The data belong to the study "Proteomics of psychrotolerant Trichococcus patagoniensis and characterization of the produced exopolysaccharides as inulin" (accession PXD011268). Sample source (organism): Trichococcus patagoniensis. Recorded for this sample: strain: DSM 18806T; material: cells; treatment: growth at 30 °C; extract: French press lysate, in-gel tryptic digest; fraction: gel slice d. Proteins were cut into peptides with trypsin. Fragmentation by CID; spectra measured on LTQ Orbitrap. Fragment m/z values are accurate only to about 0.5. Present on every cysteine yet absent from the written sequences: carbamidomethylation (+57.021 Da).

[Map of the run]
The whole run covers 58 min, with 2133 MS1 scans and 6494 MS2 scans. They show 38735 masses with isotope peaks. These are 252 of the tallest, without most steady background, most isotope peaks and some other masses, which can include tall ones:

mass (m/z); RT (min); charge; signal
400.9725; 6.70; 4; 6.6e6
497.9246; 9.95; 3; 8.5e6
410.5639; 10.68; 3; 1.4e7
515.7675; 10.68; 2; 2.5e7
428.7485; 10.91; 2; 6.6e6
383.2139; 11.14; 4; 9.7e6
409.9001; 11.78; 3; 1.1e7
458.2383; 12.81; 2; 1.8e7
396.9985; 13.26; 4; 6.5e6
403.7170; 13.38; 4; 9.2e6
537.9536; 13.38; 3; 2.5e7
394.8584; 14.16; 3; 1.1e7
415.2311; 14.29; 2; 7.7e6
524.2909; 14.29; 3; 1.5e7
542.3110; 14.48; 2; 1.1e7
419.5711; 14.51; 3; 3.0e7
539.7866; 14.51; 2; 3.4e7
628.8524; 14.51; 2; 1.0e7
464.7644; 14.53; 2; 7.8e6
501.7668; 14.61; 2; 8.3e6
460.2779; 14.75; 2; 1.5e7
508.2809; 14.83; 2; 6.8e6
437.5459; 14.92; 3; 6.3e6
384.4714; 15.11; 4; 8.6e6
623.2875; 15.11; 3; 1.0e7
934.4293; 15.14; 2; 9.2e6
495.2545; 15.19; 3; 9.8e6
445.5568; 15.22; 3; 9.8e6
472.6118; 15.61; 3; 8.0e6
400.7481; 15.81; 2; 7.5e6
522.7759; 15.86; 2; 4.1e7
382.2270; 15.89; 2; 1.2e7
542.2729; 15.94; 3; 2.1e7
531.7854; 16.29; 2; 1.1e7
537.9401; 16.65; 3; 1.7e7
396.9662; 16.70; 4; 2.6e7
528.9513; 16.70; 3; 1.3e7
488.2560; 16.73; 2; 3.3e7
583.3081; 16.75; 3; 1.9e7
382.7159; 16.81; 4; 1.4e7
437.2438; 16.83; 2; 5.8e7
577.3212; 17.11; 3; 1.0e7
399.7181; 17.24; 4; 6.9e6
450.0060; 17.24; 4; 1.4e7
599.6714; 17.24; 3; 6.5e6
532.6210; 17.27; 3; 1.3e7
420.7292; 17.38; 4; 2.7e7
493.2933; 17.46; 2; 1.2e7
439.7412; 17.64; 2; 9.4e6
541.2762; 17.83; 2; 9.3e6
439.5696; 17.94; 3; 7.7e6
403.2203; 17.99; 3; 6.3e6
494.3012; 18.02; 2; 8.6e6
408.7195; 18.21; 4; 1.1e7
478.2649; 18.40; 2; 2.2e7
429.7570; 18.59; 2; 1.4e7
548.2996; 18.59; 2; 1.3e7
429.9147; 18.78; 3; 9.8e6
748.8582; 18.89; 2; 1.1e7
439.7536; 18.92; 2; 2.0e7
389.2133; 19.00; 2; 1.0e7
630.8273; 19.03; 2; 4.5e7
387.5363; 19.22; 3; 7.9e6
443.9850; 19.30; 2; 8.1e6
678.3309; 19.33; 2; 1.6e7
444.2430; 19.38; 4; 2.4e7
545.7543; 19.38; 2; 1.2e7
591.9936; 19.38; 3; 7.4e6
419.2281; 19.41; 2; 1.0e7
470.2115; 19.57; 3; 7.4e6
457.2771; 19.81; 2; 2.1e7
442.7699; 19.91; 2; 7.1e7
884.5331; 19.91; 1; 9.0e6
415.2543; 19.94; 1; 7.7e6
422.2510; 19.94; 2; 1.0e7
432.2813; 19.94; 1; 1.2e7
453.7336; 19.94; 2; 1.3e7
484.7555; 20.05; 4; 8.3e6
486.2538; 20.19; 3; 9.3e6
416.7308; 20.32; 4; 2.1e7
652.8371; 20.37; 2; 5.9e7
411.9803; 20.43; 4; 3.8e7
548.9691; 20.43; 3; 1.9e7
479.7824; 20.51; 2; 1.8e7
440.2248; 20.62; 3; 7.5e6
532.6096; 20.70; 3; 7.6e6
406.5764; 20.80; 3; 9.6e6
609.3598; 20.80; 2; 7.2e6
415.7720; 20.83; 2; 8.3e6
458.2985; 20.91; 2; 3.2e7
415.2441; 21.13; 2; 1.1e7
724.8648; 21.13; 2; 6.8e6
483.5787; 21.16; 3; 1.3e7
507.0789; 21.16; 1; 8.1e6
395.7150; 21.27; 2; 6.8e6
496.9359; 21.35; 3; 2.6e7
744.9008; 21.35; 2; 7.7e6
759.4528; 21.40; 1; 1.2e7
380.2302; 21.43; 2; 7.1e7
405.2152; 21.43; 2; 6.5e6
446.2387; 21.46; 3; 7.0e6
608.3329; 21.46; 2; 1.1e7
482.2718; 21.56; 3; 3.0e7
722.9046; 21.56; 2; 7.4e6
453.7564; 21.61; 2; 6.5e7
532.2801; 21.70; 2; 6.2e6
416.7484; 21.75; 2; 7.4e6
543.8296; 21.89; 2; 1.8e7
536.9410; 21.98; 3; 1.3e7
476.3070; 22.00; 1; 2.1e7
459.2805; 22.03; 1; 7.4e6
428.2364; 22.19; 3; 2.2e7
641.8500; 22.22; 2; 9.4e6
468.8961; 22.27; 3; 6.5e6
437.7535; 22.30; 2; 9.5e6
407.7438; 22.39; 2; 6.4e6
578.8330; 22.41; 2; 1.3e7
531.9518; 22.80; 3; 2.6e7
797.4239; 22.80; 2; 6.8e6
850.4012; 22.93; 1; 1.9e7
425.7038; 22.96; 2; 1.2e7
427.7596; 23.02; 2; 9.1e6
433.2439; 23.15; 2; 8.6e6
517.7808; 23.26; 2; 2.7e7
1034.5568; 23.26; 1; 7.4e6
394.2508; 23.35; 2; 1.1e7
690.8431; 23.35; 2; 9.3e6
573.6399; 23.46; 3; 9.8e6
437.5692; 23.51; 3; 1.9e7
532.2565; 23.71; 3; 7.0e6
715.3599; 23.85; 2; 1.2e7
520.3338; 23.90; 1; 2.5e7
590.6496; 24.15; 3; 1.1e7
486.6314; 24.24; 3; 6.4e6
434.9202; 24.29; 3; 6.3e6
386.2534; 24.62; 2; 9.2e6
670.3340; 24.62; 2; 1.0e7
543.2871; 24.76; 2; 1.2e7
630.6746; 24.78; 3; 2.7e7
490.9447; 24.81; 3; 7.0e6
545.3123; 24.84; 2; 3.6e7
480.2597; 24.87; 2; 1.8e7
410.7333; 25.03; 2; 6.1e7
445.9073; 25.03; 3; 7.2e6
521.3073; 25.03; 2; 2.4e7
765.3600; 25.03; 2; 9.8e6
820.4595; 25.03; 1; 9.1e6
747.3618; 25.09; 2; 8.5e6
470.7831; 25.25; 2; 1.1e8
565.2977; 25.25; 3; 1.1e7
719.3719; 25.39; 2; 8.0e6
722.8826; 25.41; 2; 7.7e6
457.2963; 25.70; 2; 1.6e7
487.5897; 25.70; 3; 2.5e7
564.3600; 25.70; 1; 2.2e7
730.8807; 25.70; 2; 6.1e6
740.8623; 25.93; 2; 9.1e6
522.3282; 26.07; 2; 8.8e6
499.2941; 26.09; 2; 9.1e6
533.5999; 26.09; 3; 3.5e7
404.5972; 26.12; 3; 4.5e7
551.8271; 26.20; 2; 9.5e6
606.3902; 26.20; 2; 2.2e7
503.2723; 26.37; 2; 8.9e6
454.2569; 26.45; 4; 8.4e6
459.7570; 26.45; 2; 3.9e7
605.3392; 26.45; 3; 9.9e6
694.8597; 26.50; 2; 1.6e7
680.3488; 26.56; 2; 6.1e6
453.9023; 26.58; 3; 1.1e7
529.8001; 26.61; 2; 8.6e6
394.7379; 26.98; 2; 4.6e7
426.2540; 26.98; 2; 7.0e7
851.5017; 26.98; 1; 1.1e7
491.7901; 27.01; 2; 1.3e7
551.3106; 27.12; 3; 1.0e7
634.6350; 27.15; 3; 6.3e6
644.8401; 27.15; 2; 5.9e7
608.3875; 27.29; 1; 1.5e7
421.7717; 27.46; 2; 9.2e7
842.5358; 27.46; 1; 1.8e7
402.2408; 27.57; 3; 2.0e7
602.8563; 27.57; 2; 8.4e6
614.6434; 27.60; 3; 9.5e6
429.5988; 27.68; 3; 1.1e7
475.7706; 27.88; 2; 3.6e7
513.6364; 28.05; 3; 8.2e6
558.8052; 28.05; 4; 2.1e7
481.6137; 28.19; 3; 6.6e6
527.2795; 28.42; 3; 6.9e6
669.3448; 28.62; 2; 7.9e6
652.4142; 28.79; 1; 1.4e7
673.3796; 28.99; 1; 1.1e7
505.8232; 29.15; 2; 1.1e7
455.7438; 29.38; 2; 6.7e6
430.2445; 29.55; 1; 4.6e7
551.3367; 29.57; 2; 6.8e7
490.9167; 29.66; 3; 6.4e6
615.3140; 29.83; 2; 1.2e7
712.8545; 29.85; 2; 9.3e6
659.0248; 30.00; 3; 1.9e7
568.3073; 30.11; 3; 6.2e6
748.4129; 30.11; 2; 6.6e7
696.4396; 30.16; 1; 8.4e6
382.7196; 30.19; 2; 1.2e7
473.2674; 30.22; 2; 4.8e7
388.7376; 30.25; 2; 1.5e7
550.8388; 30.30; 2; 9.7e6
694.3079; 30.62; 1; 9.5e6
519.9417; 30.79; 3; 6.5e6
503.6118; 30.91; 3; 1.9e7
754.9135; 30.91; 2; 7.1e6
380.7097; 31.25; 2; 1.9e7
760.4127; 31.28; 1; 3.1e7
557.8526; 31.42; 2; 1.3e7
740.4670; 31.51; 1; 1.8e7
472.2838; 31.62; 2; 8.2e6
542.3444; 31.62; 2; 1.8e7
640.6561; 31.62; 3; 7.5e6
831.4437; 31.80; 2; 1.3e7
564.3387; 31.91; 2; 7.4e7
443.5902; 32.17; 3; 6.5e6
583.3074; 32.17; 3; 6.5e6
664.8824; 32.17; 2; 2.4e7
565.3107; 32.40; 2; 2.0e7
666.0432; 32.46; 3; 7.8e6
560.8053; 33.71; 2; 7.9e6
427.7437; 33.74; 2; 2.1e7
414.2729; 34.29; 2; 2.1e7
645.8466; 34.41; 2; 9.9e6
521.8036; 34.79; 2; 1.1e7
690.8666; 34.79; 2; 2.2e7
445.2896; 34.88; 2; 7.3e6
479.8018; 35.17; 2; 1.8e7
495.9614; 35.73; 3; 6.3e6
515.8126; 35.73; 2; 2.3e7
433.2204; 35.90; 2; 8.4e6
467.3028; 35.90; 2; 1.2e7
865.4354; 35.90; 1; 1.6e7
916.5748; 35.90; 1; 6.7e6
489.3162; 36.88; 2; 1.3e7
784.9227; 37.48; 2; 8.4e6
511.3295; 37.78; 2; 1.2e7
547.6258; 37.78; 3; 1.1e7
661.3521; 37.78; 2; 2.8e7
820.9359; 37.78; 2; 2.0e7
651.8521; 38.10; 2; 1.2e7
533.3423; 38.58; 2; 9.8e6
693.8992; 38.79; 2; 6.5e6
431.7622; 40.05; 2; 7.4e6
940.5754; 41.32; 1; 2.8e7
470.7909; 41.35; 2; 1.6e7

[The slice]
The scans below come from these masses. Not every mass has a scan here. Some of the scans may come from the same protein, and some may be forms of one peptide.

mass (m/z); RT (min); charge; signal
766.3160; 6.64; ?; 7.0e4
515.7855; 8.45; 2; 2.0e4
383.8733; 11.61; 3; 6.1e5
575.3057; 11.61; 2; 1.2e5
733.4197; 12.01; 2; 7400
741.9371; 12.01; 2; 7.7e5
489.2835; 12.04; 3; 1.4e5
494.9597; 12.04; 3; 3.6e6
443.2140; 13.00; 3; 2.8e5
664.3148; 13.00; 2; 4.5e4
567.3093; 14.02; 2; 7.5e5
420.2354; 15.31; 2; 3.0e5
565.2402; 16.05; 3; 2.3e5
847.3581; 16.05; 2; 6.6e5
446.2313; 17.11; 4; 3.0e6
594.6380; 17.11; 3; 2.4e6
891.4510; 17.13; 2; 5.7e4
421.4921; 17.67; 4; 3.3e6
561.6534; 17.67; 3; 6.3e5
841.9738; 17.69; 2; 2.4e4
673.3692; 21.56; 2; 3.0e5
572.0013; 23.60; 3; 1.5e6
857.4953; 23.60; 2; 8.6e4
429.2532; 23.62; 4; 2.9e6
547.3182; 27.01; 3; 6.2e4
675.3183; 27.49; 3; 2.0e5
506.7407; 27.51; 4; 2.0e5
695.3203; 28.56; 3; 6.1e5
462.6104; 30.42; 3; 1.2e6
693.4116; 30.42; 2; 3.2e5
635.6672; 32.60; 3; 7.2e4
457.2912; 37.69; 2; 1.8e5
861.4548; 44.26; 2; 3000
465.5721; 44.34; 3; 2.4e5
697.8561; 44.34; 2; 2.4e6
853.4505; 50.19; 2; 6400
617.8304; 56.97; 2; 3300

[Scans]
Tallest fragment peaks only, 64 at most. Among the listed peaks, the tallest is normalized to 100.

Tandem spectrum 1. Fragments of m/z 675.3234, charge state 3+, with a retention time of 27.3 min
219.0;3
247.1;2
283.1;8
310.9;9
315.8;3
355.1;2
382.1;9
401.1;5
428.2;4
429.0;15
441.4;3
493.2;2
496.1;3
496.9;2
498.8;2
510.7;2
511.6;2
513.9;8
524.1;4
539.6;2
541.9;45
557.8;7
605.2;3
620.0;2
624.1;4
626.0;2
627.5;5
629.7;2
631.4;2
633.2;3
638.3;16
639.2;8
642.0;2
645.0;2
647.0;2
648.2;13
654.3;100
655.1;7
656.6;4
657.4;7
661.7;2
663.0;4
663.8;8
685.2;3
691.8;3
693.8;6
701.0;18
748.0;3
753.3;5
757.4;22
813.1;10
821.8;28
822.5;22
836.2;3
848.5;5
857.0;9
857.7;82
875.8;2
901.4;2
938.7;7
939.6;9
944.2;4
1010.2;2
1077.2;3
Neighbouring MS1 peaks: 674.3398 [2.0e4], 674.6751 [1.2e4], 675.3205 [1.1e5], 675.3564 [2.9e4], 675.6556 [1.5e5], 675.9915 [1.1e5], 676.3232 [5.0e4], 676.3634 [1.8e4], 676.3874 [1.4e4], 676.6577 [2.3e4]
First choice: M[Oxidation]YAEIFSGVEKDPADHAK
Match confidence: 0.99
Not ruled out: none found
Protein: GTP cyclohydrolase 1 (folE, A0A2T5IQW0)
Annotated peaks:
355.1,y3 +HAK
638.3,y6 +PAD
701.0,y13 2+
757.4,y14 2+ +I
821.8,y15 2+ +E
857.7,y16 2+ +A
310.9,b2 +M[Oxidation]Y
382.1,b3 +A
693.8,b12 2+
939.6,b17 2+
813.1,y15-H2O 2+
493.2,b4-H2O
283.1,a2
639.2,y6 iso1

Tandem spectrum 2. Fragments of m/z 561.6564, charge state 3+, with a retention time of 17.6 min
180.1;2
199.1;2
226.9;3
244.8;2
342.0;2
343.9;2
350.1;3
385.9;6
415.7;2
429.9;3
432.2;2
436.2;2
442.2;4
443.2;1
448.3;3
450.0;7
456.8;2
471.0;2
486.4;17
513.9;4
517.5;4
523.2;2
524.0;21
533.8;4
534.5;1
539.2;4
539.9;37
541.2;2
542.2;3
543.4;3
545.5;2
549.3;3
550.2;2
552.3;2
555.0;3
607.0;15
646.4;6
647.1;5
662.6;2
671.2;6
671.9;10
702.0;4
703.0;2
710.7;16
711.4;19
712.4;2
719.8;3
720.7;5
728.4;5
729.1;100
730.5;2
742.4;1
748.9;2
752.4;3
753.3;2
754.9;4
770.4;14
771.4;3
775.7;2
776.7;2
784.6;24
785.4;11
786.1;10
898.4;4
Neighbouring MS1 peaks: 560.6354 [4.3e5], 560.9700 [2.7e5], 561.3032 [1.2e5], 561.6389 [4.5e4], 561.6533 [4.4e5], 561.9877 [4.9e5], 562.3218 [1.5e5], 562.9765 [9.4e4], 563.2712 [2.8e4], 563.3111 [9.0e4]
First choice: ILDEVSKKPQIQER
Match confidence: 0.99
Not ruled out: none found
Protein: GTP cyclohydrolase 1 (folE, A0A2T5IQW0)
Annotated peaks:
432.2,y3 +QER
770.4,y6 +PQI
898.4,y7 +K
450.0,y7 2+
513.9,y8 2+ +K
607.0,y10 2+ +VS
729.1,y12 2+ +DE
486.4,y12 3+
524.0,y13 3+ +L
754.9,b13 2+
752.4,y6-H2O
199.1,a2
753.3,y6-H2O iso1
771.4,y6 iso1

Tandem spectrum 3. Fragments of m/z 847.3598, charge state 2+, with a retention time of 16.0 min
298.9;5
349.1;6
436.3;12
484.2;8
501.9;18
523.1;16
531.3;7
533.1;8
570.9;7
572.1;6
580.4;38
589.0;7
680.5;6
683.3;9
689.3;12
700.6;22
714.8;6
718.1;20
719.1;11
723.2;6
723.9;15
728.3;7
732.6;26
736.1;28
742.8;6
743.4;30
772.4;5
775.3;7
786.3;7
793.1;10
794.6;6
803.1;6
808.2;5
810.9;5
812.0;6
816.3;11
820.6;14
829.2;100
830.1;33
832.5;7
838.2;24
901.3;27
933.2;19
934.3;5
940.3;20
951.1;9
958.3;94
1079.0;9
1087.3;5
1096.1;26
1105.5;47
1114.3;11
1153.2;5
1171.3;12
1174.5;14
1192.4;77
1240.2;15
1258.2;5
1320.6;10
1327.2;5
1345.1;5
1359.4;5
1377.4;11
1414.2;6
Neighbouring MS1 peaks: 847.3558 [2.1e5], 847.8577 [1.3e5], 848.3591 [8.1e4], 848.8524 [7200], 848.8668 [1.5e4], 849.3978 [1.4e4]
First choice: NDSGQSFGGTYGSSSSR
Match confidence: 0.99
Not ruled out: none found
Protein: Phage shock protein C (PspC) family protein (C8U37_106139, A0A2T5IMG1)
Annotated peaks:
349.1,y3 +SSR
436.3,y4 +S
523.1,y5 +S
580.4,y6 +G
743.4,y7 +Y
901.3,y9 +GT
958.3,y10 +G
1105.5,y11 +F
1192.4,y12 +S
1320.6,y13 +Q
1377.4,y14 +G
689.3,y14 2+
732.6,y15 2+ +S
501.9,b5
589.0,b6 +S
736.1,b7 +F
793.1,b8 +G
951.1,b10 +GT
1114.3,b11 +Y
1171.3,b12 +G
1258.2,b13 +S
940.3,y10-H2O
1087.3,y11-H2O
1174.5,y12-H2O
1359.4,y14-H2O
723.9,y15-H2O 2+
298.9,b3-H2O
484.2,b5-H2O
718.1,b7-H2O
775.3,b8-H2O
933.2,b10-H2O
1153.2,b12-H2O
838.2,parent-H2O 2+

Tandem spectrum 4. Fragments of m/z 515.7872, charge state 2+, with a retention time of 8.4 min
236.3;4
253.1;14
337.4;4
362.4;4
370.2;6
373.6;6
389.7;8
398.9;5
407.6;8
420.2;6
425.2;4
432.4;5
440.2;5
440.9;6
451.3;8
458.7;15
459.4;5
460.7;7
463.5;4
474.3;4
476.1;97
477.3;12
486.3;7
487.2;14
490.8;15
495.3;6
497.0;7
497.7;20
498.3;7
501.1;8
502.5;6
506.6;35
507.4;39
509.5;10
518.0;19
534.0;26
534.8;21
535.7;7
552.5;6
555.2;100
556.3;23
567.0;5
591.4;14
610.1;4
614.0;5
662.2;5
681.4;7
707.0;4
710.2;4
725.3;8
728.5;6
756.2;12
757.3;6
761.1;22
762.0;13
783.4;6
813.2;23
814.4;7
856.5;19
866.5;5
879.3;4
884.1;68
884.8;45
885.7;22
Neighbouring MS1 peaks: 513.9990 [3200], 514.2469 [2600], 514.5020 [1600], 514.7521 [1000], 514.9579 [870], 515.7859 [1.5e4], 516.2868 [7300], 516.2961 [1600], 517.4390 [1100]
First choice: LRVADNSGAK
Match confidence: 0.99
Not ruled out: none found
Protein: Large ribosomal subunit protein uL14 (rplN, A0A2T5IP84)
Annotated peaks:
476.1,y5
662.2,y7 +AD
761.1,y8 +V
440.2,b4
555.2,b5 +D
756.2,b7 +NS
813.2,b8 +G
884.1,b9 +A
253.1,b2-NH3
866.5,b9-H2O
506.6,parent-H2O 2+
477.3,y5 iso1
556.3,b5 iso1
757.3,b7 iso1
762.0,y8 iso1
814.4,b8 iso1

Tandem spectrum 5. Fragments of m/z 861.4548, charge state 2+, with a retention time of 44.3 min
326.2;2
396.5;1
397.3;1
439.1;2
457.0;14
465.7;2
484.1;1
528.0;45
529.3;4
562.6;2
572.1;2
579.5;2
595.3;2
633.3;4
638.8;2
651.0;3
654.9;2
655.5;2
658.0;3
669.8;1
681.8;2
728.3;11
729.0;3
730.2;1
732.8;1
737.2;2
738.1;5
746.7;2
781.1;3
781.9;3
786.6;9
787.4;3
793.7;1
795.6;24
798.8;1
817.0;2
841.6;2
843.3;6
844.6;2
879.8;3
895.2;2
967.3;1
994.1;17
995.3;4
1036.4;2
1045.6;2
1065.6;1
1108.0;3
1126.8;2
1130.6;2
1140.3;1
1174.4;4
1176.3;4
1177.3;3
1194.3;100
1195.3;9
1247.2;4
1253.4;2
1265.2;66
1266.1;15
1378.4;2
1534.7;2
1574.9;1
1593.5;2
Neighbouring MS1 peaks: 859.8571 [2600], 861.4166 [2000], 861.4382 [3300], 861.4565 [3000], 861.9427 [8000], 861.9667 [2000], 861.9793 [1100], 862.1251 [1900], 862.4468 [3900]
First choice: DNNYM[Oxidation]KIVSLAPEVL
Match confidence: 0.90
Not ruled out: none found
Protein: Large ribosomal subunit protein uL14 (rplN, A0A2T5IP84)
Annotated peaks:
457.0,y4
528.0,y5 +A
728.3,y7 +SL
1378.4,y12
781.9,b6
994.1,b8 +IV
1194.3,b10 +SL
1265.2,b11 +A
795.6,b14 2+ +PEV
1176.3,b10-H2O
1247.2,b11-H2O
786.6,b14-H2O 2+
1195.3,b10 iso1
1266.1,b11 iso1

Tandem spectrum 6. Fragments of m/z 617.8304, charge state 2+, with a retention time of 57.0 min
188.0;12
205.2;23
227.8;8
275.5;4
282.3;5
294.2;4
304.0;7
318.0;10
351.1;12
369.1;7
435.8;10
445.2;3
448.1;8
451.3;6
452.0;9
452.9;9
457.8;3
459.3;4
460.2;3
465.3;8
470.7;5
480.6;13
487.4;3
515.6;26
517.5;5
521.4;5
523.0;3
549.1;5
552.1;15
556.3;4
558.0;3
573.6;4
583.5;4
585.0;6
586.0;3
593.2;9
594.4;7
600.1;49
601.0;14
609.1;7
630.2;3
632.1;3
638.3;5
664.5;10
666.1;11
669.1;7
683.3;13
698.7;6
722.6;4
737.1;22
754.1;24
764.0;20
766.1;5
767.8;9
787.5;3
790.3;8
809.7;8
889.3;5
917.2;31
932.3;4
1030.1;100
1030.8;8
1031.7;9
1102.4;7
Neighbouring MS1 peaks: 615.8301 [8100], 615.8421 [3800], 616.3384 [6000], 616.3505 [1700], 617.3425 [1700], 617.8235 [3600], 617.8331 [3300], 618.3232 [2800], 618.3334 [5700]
First choice: NIGGEVLAYIW
Match confidence: 0.99
Not ruled out: none found
Protein: Small ribosomal subunit protein uS8 (rpsH, A0A2T5IPA9)
Annotated peaks:
318.0,y2 +IW
552.1,y4 +AY
764.0,y6 +VL
227.8,b2 +NI
683.3,b7
754.1,b8 +A
917.2,b9 +Y
1030.1,b10 +I
932.3,y8-H2O
1102.4,y10-H2O
452.9,b5-H2O
666.1,b7-NH3
737.1,b8-NH3
889.3,a9

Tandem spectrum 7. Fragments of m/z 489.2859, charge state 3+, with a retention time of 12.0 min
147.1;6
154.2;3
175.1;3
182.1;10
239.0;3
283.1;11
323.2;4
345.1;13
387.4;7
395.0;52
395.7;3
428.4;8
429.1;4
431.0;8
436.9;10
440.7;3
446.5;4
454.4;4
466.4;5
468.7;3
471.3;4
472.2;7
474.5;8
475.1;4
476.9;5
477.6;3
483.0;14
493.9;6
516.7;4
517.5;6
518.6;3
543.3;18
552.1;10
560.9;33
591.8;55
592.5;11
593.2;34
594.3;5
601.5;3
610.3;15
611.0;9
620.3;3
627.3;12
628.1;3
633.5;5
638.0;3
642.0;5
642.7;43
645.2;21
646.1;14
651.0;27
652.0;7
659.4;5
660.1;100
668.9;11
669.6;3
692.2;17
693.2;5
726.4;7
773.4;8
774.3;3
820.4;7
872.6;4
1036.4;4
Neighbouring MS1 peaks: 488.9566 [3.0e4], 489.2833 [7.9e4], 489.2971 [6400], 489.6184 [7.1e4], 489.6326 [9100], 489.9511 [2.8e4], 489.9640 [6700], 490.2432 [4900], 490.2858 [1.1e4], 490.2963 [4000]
First choice: [Gln->pyro-Glu]-QATPGGVVKKGDVVK
Match confidence: 0.99
Not ruled out: none found
Protein: Large ribosomal subunit protein uL14 (rplN, A0A2T5IP84)
Annotated peaks:
147.1,y1 +K
345.1,y3 +VV
645.2,y6 +KGD
773.4,y7 +K
387.4,y7 2+
872.6,y8 +V
436.9,y8 2+
543.3,y11 2+ +GGV
591.8,y12 2+ +P
395.0,y12 3+
642.7,y13 2+ +T
611.0,b13 2+
660.1,b14 2+ +V
627.3,y6-H2O
668.9,y14-H2O 2+
628.1,y6-H2O iso1
774.3,y7 iso1

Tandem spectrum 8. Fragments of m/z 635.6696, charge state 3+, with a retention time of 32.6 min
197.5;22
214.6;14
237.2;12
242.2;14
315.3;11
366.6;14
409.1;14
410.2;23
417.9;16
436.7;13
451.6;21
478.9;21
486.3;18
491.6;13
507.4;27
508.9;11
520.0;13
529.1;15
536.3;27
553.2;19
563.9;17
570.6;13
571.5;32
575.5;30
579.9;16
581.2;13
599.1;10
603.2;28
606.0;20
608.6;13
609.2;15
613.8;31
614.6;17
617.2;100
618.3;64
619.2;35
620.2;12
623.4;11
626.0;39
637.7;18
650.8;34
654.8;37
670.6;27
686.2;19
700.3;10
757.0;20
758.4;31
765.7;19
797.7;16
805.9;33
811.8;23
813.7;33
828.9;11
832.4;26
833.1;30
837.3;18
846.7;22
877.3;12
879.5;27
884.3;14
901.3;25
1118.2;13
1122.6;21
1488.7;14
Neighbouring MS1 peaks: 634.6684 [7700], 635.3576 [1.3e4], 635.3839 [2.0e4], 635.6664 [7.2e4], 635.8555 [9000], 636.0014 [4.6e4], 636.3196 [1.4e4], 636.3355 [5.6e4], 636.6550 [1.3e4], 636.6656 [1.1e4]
First choice: no reliable match

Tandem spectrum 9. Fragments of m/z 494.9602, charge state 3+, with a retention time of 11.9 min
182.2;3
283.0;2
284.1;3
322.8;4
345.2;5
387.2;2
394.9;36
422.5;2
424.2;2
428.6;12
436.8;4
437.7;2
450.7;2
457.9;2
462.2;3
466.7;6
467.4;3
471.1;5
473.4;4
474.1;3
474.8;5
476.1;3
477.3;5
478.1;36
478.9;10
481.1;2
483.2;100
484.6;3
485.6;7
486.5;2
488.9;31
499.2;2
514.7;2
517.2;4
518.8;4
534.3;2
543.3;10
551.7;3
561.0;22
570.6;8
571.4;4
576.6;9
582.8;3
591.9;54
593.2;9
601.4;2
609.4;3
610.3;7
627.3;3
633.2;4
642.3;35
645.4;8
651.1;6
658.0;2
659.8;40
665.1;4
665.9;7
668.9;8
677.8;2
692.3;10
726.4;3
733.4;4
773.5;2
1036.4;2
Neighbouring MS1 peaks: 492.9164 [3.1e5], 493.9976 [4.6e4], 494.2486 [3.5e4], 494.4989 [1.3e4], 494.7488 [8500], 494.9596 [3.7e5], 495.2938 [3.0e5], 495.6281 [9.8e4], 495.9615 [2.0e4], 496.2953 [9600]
Against scan 7, this peptide measures about 17.02 Da heavier. The peaks in common include scan 7's y6, y7, y7 2+, y8 2+, y11 2+, y12 2+, y12 3+ and y13 2+.
First choice: QATPGGVVKKGDVVK
Match confidence: 0.99
Not ruled out: none found
Protein: Large ribosomal subunit protein uL14 (rplN, A0A2T5IP84)
Annotated peaks:
345.2,y3 +VVK
517.2,y5 +GD
645.4,y6 +K
773.5,y7 +K
387.2,y7 2+
436.8,y8 2+ +V
543.3,y11 2+ +GGV
591.9,y12 2+ +P
394.9,y12 3+
642.3,y13 2+ +T
627.3,y6-H2O
182.2,b2-H2O
284.1,b3-NH3
593.2,b7-H2O
692.3,b8-H2O
561.0,b12-H2O 2+
659.8,b14-H2O 2+
428.6,y13 3+ or y8-NH3 2+
668.9,b14 2+ or y14-H2O 2+
488.9,parent-H2O 3+

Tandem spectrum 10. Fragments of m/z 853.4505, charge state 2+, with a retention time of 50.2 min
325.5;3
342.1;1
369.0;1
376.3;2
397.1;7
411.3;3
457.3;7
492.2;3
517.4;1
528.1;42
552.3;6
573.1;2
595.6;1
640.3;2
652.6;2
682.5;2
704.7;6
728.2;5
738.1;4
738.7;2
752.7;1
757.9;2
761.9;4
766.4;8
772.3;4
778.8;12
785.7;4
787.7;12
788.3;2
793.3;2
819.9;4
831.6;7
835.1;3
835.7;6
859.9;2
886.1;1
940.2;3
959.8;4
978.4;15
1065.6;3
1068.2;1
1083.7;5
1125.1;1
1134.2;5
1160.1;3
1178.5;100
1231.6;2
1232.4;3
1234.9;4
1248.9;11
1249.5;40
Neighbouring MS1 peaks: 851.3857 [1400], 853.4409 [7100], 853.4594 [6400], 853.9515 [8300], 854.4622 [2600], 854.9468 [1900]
Against scan 5, the neutral mass is about 16.01 Da lighter. Recurring here: that scan's y4, y5 and y7. Moved by the same mass: scan 5's b8 to 978.4, b10 to 1178.5, b11 to 1249.5.
First choice: DNNYMKIVSLAPEVL
Match confidence: 0.99
Not ruled out: none found
Protein: Large ribosomal subunit protein uL14 (rplN, A0A2T5IP84)
Annotated peaks:
457.3,y4
528.1,y5 +A
728.2,y7 +SL
766.4,b6
978.4,b8 +IV
1178.5,b10 +SL
1249.5,b11 +A
1232.4,b11-NH3
778.8,b14-H2O 2+
787.7,b14 2+ or y14-NH3 2+

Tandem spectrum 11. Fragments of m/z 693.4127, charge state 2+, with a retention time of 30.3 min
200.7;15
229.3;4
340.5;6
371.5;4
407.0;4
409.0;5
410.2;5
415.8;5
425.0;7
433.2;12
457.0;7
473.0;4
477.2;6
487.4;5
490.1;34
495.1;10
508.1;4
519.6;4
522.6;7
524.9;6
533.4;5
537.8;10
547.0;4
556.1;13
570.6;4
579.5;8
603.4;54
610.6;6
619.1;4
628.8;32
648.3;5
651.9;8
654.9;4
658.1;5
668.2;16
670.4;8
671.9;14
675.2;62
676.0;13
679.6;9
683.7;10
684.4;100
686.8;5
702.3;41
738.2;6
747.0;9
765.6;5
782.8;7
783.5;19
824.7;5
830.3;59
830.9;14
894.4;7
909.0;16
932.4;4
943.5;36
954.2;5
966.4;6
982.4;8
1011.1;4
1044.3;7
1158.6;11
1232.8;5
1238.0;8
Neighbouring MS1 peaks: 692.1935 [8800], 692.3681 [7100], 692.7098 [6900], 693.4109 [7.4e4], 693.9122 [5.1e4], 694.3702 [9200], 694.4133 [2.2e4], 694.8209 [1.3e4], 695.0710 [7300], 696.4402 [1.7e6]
First choice: EVLTIKVLGGSNR
Match confidence: 0.99
Not ruled out: none found
Protein: Large ribosomal subunit protein uL14 (rplN, A0A2T5IP84)
Annotated peaks:
433.2,y4
490.1,y5 +G
603.4,y6 +L
702.3,y7 +V
830.3,y8 +K
415.8,y8 2+
943.5,y9 +I
579.5,y11 2+ +LT
628.8,y12 2+ +V
556.1,b5
783.5,b7 +KV
765.6,b7-H2O

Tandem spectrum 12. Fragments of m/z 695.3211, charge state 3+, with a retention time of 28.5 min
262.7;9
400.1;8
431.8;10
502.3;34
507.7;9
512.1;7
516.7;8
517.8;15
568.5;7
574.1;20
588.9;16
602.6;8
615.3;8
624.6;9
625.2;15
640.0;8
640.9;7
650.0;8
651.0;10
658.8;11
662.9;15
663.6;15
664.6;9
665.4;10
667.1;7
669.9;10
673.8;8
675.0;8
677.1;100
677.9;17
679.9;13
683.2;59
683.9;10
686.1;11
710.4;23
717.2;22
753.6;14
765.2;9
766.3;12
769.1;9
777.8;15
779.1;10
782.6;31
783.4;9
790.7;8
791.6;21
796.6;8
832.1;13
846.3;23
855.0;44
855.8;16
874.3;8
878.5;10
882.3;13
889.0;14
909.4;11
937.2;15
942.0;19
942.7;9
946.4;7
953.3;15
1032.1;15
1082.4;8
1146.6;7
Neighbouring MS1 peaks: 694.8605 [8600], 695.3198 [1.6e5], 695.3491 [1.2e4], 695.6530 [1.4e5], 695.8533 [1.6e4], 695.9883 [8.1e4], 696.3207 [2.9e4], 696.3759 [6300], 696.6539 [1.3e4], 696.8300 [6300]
First choice: GSSEKVEWEDGNTYPMVR
Match confidence: 0.90
Not ruled out: none found
Protein: Large ribosomal subunit protein bL31B (rpmE2, A0A2T5IF26)
Annotated peaks:
502.3,y4
665.4,y5 +Y
766.3,y6 +T
937.2,y8 +GN
717.2,b7
1032.1,b9 +WE
516.7,b9 2+
574.1,b10 2+ +D
602.6,b11 2+ +G
710.4,b13 2+ +NT
791.6,b14 2+ +Y
507.7,b9-H2O 2+
782.6,b14-H2O 2+
946.4,b17-H2O 2+

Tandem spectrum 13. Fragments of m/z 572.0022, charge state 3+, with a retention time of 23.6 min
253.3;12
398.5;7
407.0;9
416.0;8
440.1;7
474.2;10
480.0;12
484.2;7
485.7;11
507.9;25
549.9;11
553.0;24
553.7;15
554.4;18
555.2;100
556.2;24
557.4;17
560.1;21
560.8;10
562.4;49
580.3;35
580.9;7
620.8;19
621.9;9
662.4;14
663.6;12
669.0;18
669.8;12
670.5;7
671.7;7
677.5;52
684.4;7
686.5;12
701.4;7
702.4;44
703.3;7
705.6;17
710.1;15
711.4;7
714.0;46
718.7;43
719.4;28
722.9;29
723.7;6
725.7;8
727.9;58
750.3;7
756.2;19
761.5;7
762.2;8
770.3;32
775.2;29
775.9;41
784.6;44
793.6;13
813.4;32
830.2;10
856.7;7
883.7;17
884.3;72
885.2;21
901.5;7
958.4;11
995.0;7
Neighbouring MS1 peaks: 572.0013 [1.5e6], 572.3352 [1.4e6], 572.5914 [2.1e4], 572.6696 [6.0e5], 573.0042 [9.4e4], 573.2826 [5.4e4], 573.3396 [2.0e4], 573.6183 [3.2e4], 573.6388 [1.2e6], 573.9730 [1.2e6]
Relative to scan 4, this peptide measures about 683.42 Da heavier. Shared peaks include that scan's b4, b5, b7, b8 and b9.
First choice: LRVADNSGAKEVLTIK
Match confidence: 0.99
Not ruled out: none found
Protein: Large ribosomal subunit protein uL14 (rplN, A0A2T5IP84)
Annotated peaks:
474.2,y4
702.4,y6 +EV
830.2,y7 +K
901.5,y8 +A
958.4,y9 +G
480.0,y9 2+
580.3,y11 2+ +NS
722.9,y14 2+ +VAD
440.1,b4
555.2,b5 +D
756.2,b7 +NS
813.4,b8 +G
884.3,b9 +A
620.8,b12 2+ +KEV
677.5,b13 2+ +L
727.9,b14 2+ +T
485.7,b14 3+
784.6,b15 2+ +I
684.4,y6-H2O
562.4,b11-H2O 2+
556.2,b5 iso1
703.3,y6 iso1
885.2,b9 iso1

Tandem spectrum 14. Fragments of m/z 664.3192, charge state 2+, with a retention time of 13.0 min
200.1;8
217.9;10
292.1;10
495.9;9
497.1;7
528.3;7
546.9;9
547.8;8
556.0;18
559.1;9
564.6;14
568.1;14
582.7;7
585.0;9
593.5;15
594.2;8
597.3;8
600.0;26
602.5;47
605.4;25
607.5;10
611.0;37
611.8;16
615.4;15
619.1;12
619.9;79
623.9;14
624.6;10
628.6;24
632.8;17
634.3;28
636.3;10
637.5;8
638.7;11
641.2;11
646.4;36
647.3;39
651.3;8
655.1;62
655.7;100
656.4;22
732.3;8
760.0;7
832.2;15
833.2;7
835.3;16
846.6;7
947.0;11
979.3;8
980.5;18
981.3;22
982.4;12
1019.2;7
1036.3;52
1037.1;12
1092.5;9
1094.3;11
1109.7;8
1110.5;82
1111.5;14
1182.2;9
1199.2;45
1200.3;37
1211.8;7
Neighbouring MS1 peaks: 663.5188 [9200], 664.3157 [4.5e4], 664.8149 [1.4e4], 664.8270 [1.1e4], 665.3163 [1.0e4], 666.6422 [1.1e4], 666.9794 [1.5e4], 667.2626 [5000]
First choice: KYGFKNNEEQA
Match confidence: 0.99
Not ruled out: none found
Protein: Large ribosomal subunit protein bL31B (rpmE2, A0A2T5IF26)
Annotated peaks:
217.9,y2 +QA
832.2,y7
979.3,y8 +F
1036.3,y9 +G
1199.2,y10 +Y
292.1,b2 +KY
495.9,b4 +GF
981.3,b8
1110.5,b9 +E
619.9,b10 2+ +Q
1019.2,y9-NH3
835.3,b7-NH3
1092.5,b9-H2O
655.1,parent-H2O 2+
833.2,y7 iso1
982.4,b8 iso1
1111.5,b9 iso1
1200.3,y10 iso1

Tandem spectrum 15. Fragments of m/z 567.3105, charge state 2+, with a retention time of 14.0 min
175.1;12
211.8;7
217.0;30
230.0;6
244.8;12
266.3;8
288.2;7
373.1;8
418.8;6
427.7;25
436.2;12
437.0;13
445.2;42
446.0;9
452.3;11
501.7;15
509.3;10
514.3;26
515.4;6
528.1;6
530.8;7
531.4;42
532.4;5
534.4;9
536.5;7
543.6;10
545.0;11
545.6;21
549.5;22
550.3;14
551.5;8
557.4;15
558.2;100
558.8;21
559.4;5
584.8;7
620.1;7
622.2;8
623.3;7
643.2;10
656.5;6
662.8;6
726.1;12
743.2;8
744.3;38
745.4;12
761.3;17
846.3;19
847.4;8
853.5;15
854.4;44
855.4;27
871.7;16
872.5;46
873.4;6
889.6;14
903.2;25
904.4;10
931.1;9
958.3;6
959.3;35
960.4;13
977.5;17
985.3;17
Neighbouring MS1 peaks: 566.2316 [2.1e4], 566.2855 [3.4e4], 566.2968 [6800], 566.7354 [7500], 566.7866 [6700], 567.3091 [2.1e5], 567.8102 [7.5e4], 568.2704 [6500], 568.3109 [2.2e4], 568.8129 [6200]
First choice: MIQTESRLR
Match confidence: 0.99
Not ruled out: none found
Protein: Large ribosomal subunit protein uL14 (rplN, A0A2T5IP84)
Annotated peaks:
175.1,y1 +R
288.2,y2 +L
531.4,y4 +SR
266.3,y4 2+
761.3,y6 +TE
889.6,y7 +Q
445.2,y7 2+
501.7,y8 2+ +I
244.8,b2 +MI
373.1,b3 +Q
846.3,b7
959.3,b8 +L
514.3,y4-NH3
643.2,y5-NH3
744.3,y6-NH3
217.0,a2
558.2,parent-H2O 2+
515.4,y4-NH3 iso1
532.4,y4 iso1
745.4,y6-NH3 iso1
847.4,b7 iso1
960.4,b8 iso1

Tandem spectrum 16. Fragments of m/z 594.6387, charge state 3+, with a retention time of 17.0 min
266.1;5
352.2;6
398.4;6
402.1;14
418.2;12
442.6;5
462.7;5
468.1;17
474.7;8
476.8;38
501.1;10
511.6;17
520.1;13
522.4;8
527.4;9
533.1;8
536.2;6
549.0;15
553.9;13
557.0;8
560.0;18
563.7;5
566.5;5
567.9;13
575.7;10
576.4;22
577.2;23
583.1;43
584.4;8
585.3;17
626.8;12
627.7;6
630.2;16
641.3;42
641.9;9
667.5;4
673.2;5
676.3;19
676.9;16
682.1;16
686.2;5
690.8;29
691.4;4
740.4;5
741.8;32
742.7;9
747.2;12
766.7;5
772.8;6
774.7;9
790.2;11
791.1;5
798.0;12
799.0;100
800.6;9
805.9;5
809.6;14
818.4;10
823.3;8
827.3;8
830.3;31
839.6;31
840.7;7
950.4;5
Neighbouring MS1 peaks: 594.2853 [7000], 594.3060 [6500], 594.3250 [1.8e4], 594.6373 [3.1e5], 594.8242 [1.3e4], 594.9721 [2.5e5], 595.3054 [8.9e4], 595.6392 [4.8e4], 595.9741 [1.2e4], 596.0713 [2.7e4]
First choice: NANMVRHESLEVPASK
Match confidence: 0.99
Not ruled out: none found
Protein: Small ribosomal subunit protein uS8 (rpsH, A0A2T5IPA9)
Annotated peaks:
402.1,y4
501.1,y5 +V
630.2,y6 +E
830.3,y8 +SL
549.0,y10 2+ +HE
626.8,y11 2+ +R
676.3,y12 2+ +V
741.8,y13 2+ +M
799.0,y14 2+ +N
533.1,y14 3+
686.2,b6
823.3,b7 +H
476.8,b8 2+ +E
520.1,b9 2+ +S
577.2,b10 2+ +L
641.3,b11 2+ +E
690.8,b12 2+ +V
774.7,b14 2+ +PA
818.4,b15 2+ +S

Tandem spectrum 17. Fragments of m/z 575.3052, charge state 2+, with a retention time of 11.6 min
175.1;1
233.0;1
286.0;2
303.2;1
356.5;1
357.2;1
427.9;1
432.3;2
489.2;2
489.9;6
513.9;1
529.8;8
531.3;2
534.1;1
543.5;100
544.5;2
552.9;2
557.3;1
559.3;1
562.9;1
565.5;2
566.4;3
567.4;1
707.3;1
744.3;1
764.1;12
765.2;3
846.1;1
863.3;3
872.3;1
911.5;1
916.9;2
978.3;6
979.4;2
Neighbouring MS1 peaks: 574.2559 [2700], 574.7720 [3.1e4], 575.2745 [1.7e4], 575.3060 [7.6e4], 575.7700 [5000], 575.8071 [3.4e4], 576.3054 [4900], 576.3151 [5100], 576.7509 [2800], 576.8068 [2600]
First choice: M[Oxidation]IQTESRLR
Match confidence: 0.90
Not ruled out: none found
Protein: Large ribosomal subunit protein uL14 (rplN, A0A2T5IP84)
Annotated peaks:
566.4,parent-H2O 2+

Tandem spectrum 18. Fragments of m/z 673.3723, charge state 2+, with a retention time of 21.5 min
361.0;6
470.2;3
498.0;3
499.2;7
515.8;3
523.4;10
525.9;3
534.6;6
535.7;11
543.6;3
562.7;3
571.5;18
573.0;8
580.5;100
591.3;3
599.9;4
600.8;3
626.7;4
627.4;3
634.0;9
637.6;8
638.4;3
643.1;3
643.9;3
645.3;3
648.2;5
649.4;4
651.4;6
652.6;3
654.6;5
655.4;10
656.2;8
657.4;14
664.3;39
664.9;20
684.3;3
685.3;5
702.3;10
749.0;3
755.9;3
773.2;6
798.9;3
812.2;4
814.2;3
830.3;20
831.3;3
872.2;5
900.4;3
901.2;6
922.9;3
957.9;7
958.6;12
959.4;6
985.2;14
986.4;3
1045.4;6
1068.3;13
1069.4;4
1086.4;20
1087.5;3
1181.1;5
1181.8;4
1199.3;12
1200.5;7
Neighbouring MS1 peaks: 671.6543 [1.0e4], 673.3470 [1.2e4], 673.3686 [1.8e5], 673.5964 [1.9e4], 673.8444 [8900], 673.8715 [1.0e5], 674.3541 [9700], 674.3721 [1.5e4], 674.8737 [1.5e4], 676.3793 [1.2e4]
Compared with scan 13, the neutral mass is about 368.25 Da lighter. The peaks in common include scan 13's y6, y7, y9 and y11 2+.
First choice: ADNSGAKEVLTIK
Match confidence: 0.99
Not ruled out: none found
Protein: Large ribosomal subunit protein uL14 (rplN, A0A2T5IP84)
Annotated peaks:
361.0,y3 +TIK
702.3,y6 +EVL
830.3,y7 +K
958.6,y9 +GA
1045.4,y10 +S
523.4,y10 2+
580.5,y11 2+ +N
773.2,b8
872.2,b9 +V
985.2,b10 +L
1086.4,b11 +T
1199.3,b12 +I
684.3,y6-H2O
685.3,y6-NH3
498.0,b6-H2O
1068.3,b11-H2O
664.3,parent-H2O 2+
831.3,y7 iso1
959.4,y9 iso1
986.4,b10 iso1
1087.5,b11 iso1
1200.5,b12 iso1

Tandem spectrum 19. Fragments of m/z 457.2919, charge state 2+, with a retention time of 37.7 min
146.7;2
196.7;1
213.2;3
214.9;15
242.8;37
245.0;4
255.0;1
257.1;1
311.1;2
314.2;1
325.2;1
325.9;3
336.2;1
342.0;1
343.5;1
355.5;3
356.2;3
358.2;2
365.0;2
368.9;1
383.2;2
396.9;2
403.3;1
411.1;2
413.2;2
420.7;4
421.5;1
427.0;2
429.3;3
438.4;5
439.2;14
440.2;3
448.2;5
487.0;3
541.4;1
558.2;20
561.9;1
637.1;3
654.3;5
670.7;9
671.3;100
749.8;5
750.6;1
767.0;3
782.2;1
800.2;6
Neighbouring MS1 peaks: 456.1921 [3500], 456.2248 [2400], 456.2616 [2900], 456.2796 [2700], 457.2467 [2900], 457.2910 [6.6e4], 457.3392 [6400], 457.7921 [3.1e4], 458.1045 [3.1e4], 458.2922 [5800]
First choice: LEIANILK
Match confidence: 0.99
Not ruled out: none found
Protein: Small ribosomal subunit protein uS8 (rpsH, A0A2T5IPA9)
Annotated peaks:
487.0,y4
558.2,y5 +A
671.3,y6 +I
800.2,y7 +E
242.8,b2 +LE
637.1,b6-NH3
214.9,a2
448.2,parent-H2O 2+

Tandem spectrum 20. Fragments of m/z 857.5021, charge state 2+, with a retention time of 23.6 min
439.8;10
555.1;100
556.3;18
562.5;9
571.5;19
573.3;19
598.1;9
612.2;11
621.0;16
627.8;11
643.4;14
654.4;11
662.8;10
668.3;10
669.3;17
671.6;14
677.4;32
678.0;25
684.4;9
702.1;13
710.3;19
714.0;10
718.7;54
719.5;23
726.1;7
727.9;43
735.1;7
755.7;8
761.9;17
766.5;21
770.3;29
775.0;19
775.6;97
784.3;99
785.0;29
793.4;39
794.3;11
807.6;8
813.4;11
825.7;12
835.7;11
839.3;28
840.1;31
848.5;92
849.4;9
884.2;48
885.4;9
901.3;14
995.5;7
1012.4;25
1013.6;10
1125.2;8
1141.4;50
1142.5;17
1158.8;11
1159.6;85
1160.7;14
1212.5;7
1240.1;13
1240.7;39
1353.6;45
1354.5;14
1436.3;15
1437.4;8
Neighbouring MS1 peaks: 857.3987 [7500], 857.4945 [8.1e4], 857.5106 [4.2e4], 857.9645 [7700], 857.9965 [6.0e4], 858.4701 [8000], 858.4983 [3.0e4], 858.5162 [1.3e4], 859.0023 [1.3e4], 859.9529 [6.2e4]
The same neutral mass as scan 13, in a different charge state and at about the same time. Recurring here: scan 13's b5, b9, b13 2+, b14 2+, b15 2+ and y8.
First choice: LRVADNSGAKEVLTIK
Match confidence: 0.99
Not ruled out: none found
Protein: Large ribosomal subunit protein uL14 (rplN, A0A2T5IP84)
Annotated peaks:
573.3,y5
901.3,y8 +AKE
1159.6,y11 +NSG
555.1,b5
669.3,b6 +N
884.2,b9 +SGA
1012.4,b10 +K
1141.4,b11 +E
1240.7,b12 +V
1353.6,b13 +L
677.4,b13 2+
727.9,b14 2+ +T
784.3,b15 2+ +I
684.4,y6-H2O
995.5,b10-NH3
1212.5,a12
813.4,b8 or y7-NH3
848.5,parent-H2O 2+
885.4,b9 iso1
1013.6,b10 iso1
1160.7,y11 iso1
1354.5,b13 iso1

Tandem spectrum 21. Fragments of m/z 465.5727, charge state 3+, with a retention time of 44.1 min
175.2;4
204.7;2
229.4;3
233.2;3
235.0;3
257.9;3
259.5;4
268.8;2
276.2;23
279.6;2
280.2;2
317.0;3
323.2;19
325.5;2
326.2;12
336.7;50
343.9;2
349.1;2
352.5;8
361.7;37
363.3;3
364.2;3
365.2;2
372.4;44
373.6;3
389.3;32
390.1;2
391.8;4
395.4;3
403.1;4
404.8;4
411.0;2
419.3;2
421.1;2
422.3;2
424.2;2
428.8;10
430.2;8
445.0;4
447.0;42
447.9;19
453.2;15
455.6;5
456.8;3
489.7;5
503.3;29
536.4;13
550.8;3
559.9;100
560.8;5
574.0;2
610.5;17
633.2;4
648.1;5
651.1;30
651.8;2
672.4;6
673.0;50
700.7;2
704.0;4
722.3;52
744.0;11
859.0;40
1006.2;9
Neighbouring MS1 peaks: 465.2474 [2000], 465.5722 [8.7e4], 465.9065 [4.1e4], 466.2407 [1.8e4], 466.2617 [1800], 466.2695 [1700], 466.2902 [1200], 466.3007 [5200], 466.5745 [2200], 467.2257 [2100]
First choice: VM[Oxidation]TDPIADFLTR
Match confidence: 0.99
Not ruled out: none found
Protein: Small ribosomal subunit protein uS8 (rpsH, A0A2T5IPA9)
Annotated peaks:
276.2,y2 +TR
389.3,y3 +L
651.1,y5 +DF
326.2,y5 2+
722.3,y6 +A
361.7,y6 2+
648.1,y11 2+
673.0,b6
744.0,b7 +A
372.4,b7 2+
859.0,b8 +D
430.2,b8 2+
1006.2,b9 +F
503.3,b9 2+
610.5,b11 2+ +LT
257.9,y2-H2O
633.2,y5-H2O
559.9,b5 or b10 2+

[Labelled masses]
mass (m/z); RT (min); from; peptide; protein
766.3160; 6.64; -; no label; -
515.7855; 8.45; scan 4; LRVADNSGAK; rplN
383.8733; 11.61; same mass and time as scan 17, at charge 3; M[Oxidation]IQTESRLR; rplN
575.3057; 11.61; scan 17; M[Oxidation]IQTESRLR; rplN
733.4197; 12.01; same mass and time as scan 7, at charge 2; [Gln->pyro-Glu]-QATPGGVVKKGDVVK; rplN
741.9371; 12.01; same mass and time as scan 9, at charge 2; QATPGGVVKKGDVVK; rplN
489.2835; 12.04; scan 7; [Gln->pyro-Glu]-QATPGGVVKKGDVVK; rplN
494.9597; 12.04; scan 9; QATPGGVVKKGDVVK; rplN
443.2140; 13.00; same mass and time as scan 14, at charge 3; KYGFKNNEEQA; rpmE2
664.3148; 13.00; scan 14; KYGFKNNEEQA; rpmE2
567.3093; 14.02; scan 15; MIQTESRLR; rplN
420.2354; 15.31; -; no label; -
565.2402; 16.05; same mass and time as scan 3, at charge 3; NDSGQSFGGTYGSSSSR; Phage shock protein C (PspC) family protein (A0A2T5IMG1)
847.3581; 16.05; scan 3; NDSGQSFGGTYGSSSSR; Phage shock protein C (PspC) family protein (A0A2T5IMG1)
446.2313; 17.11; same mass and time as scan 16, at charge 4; NANMVRHESLEVPASK; rpsH
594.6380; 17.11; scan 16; NANMVRHESLEVPASK; rpsH
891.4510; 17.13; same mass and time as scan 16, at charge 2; NANMVRHESLEVPASK; rpsH
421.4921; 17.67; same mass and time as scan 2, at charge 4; ILDEVSKKPQIQER; folE
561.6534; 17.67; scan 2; ILDEVSKKPQIQER; folE
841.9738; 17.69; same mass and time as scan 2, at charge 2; ILDEVSKKPQIQER; folE
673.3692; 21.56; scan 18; ADNSGAKEVLTIK; rplN
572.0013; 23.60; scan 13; LRVADNSGAKEVLTIK; rplN
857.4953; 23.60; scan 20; LRVADNSGAKEVLTIK; rplN
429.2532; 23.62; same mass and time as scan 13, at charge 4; LRVADNSGAKEVLTIK; rplN
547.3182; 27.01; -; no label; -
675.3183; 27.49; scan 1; M[Oxidation]YAEIFSGVEKDPADHAK; folE
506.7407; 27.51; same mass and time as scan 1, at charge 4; M[Oxidation]YAEIFSGVEKDPADHAK; folE
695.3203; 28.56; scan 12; GSSEKVEWEDGNTYPMVR; rpmE2
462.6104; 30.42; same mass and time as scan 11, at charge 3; EVLTIKVLGGSNR; rplN
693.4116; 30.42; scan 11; EVLTIKVLGGSNR; rplN
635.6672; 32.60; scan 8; no label; -
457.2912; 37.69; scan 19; LEIANILK; rpsH
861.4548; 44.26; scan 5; DNNYM[Oxidation]KIVSLAPEVL; rplN
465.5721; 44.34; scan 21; VM[Oxidation]TDPIADFLTR; rpsH
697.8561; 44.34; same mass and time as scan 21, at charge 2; VM[Oxidation]TDPIADFLTR; rpsH
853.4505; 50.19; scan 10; DNNYMKIVSLAPEVL; rplN
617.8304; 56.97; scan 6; NIGGEVLAYIW; rpsH

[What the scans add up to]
- Scans 1 and 2: 2 peptides of GTP cyclohydrolase 1 (folE, A0A2T5IQW0). These scans cover residues 36-53 and 106-119 of its 185 residues.
- Scans 4, 5, 7, 9, 10, 11, 13, 15, 17, 18 and 20: 7 peptides of Large ribosomal subunit protein uL14 (rplN, A0A2T5IP84). These scans cover residues 1-30, 45-59 and 108-122 of its 122 residues.
- Scans 6, 16, 19 and 21: 4 peptides of Small ribosomal subunit protein uS8 (rpsH, A0A2T5IPA9). These scans cover residues 2-13, 16-31, 34-41 and 122-132 of its 132 residues.
- Scans 12 and 14: 2 peptides of Large ribosomal subunit protein bL31B (rpmE2, A0A2T5IF26). These scans cover residues 30-47 and 77-87 of its 87 residues.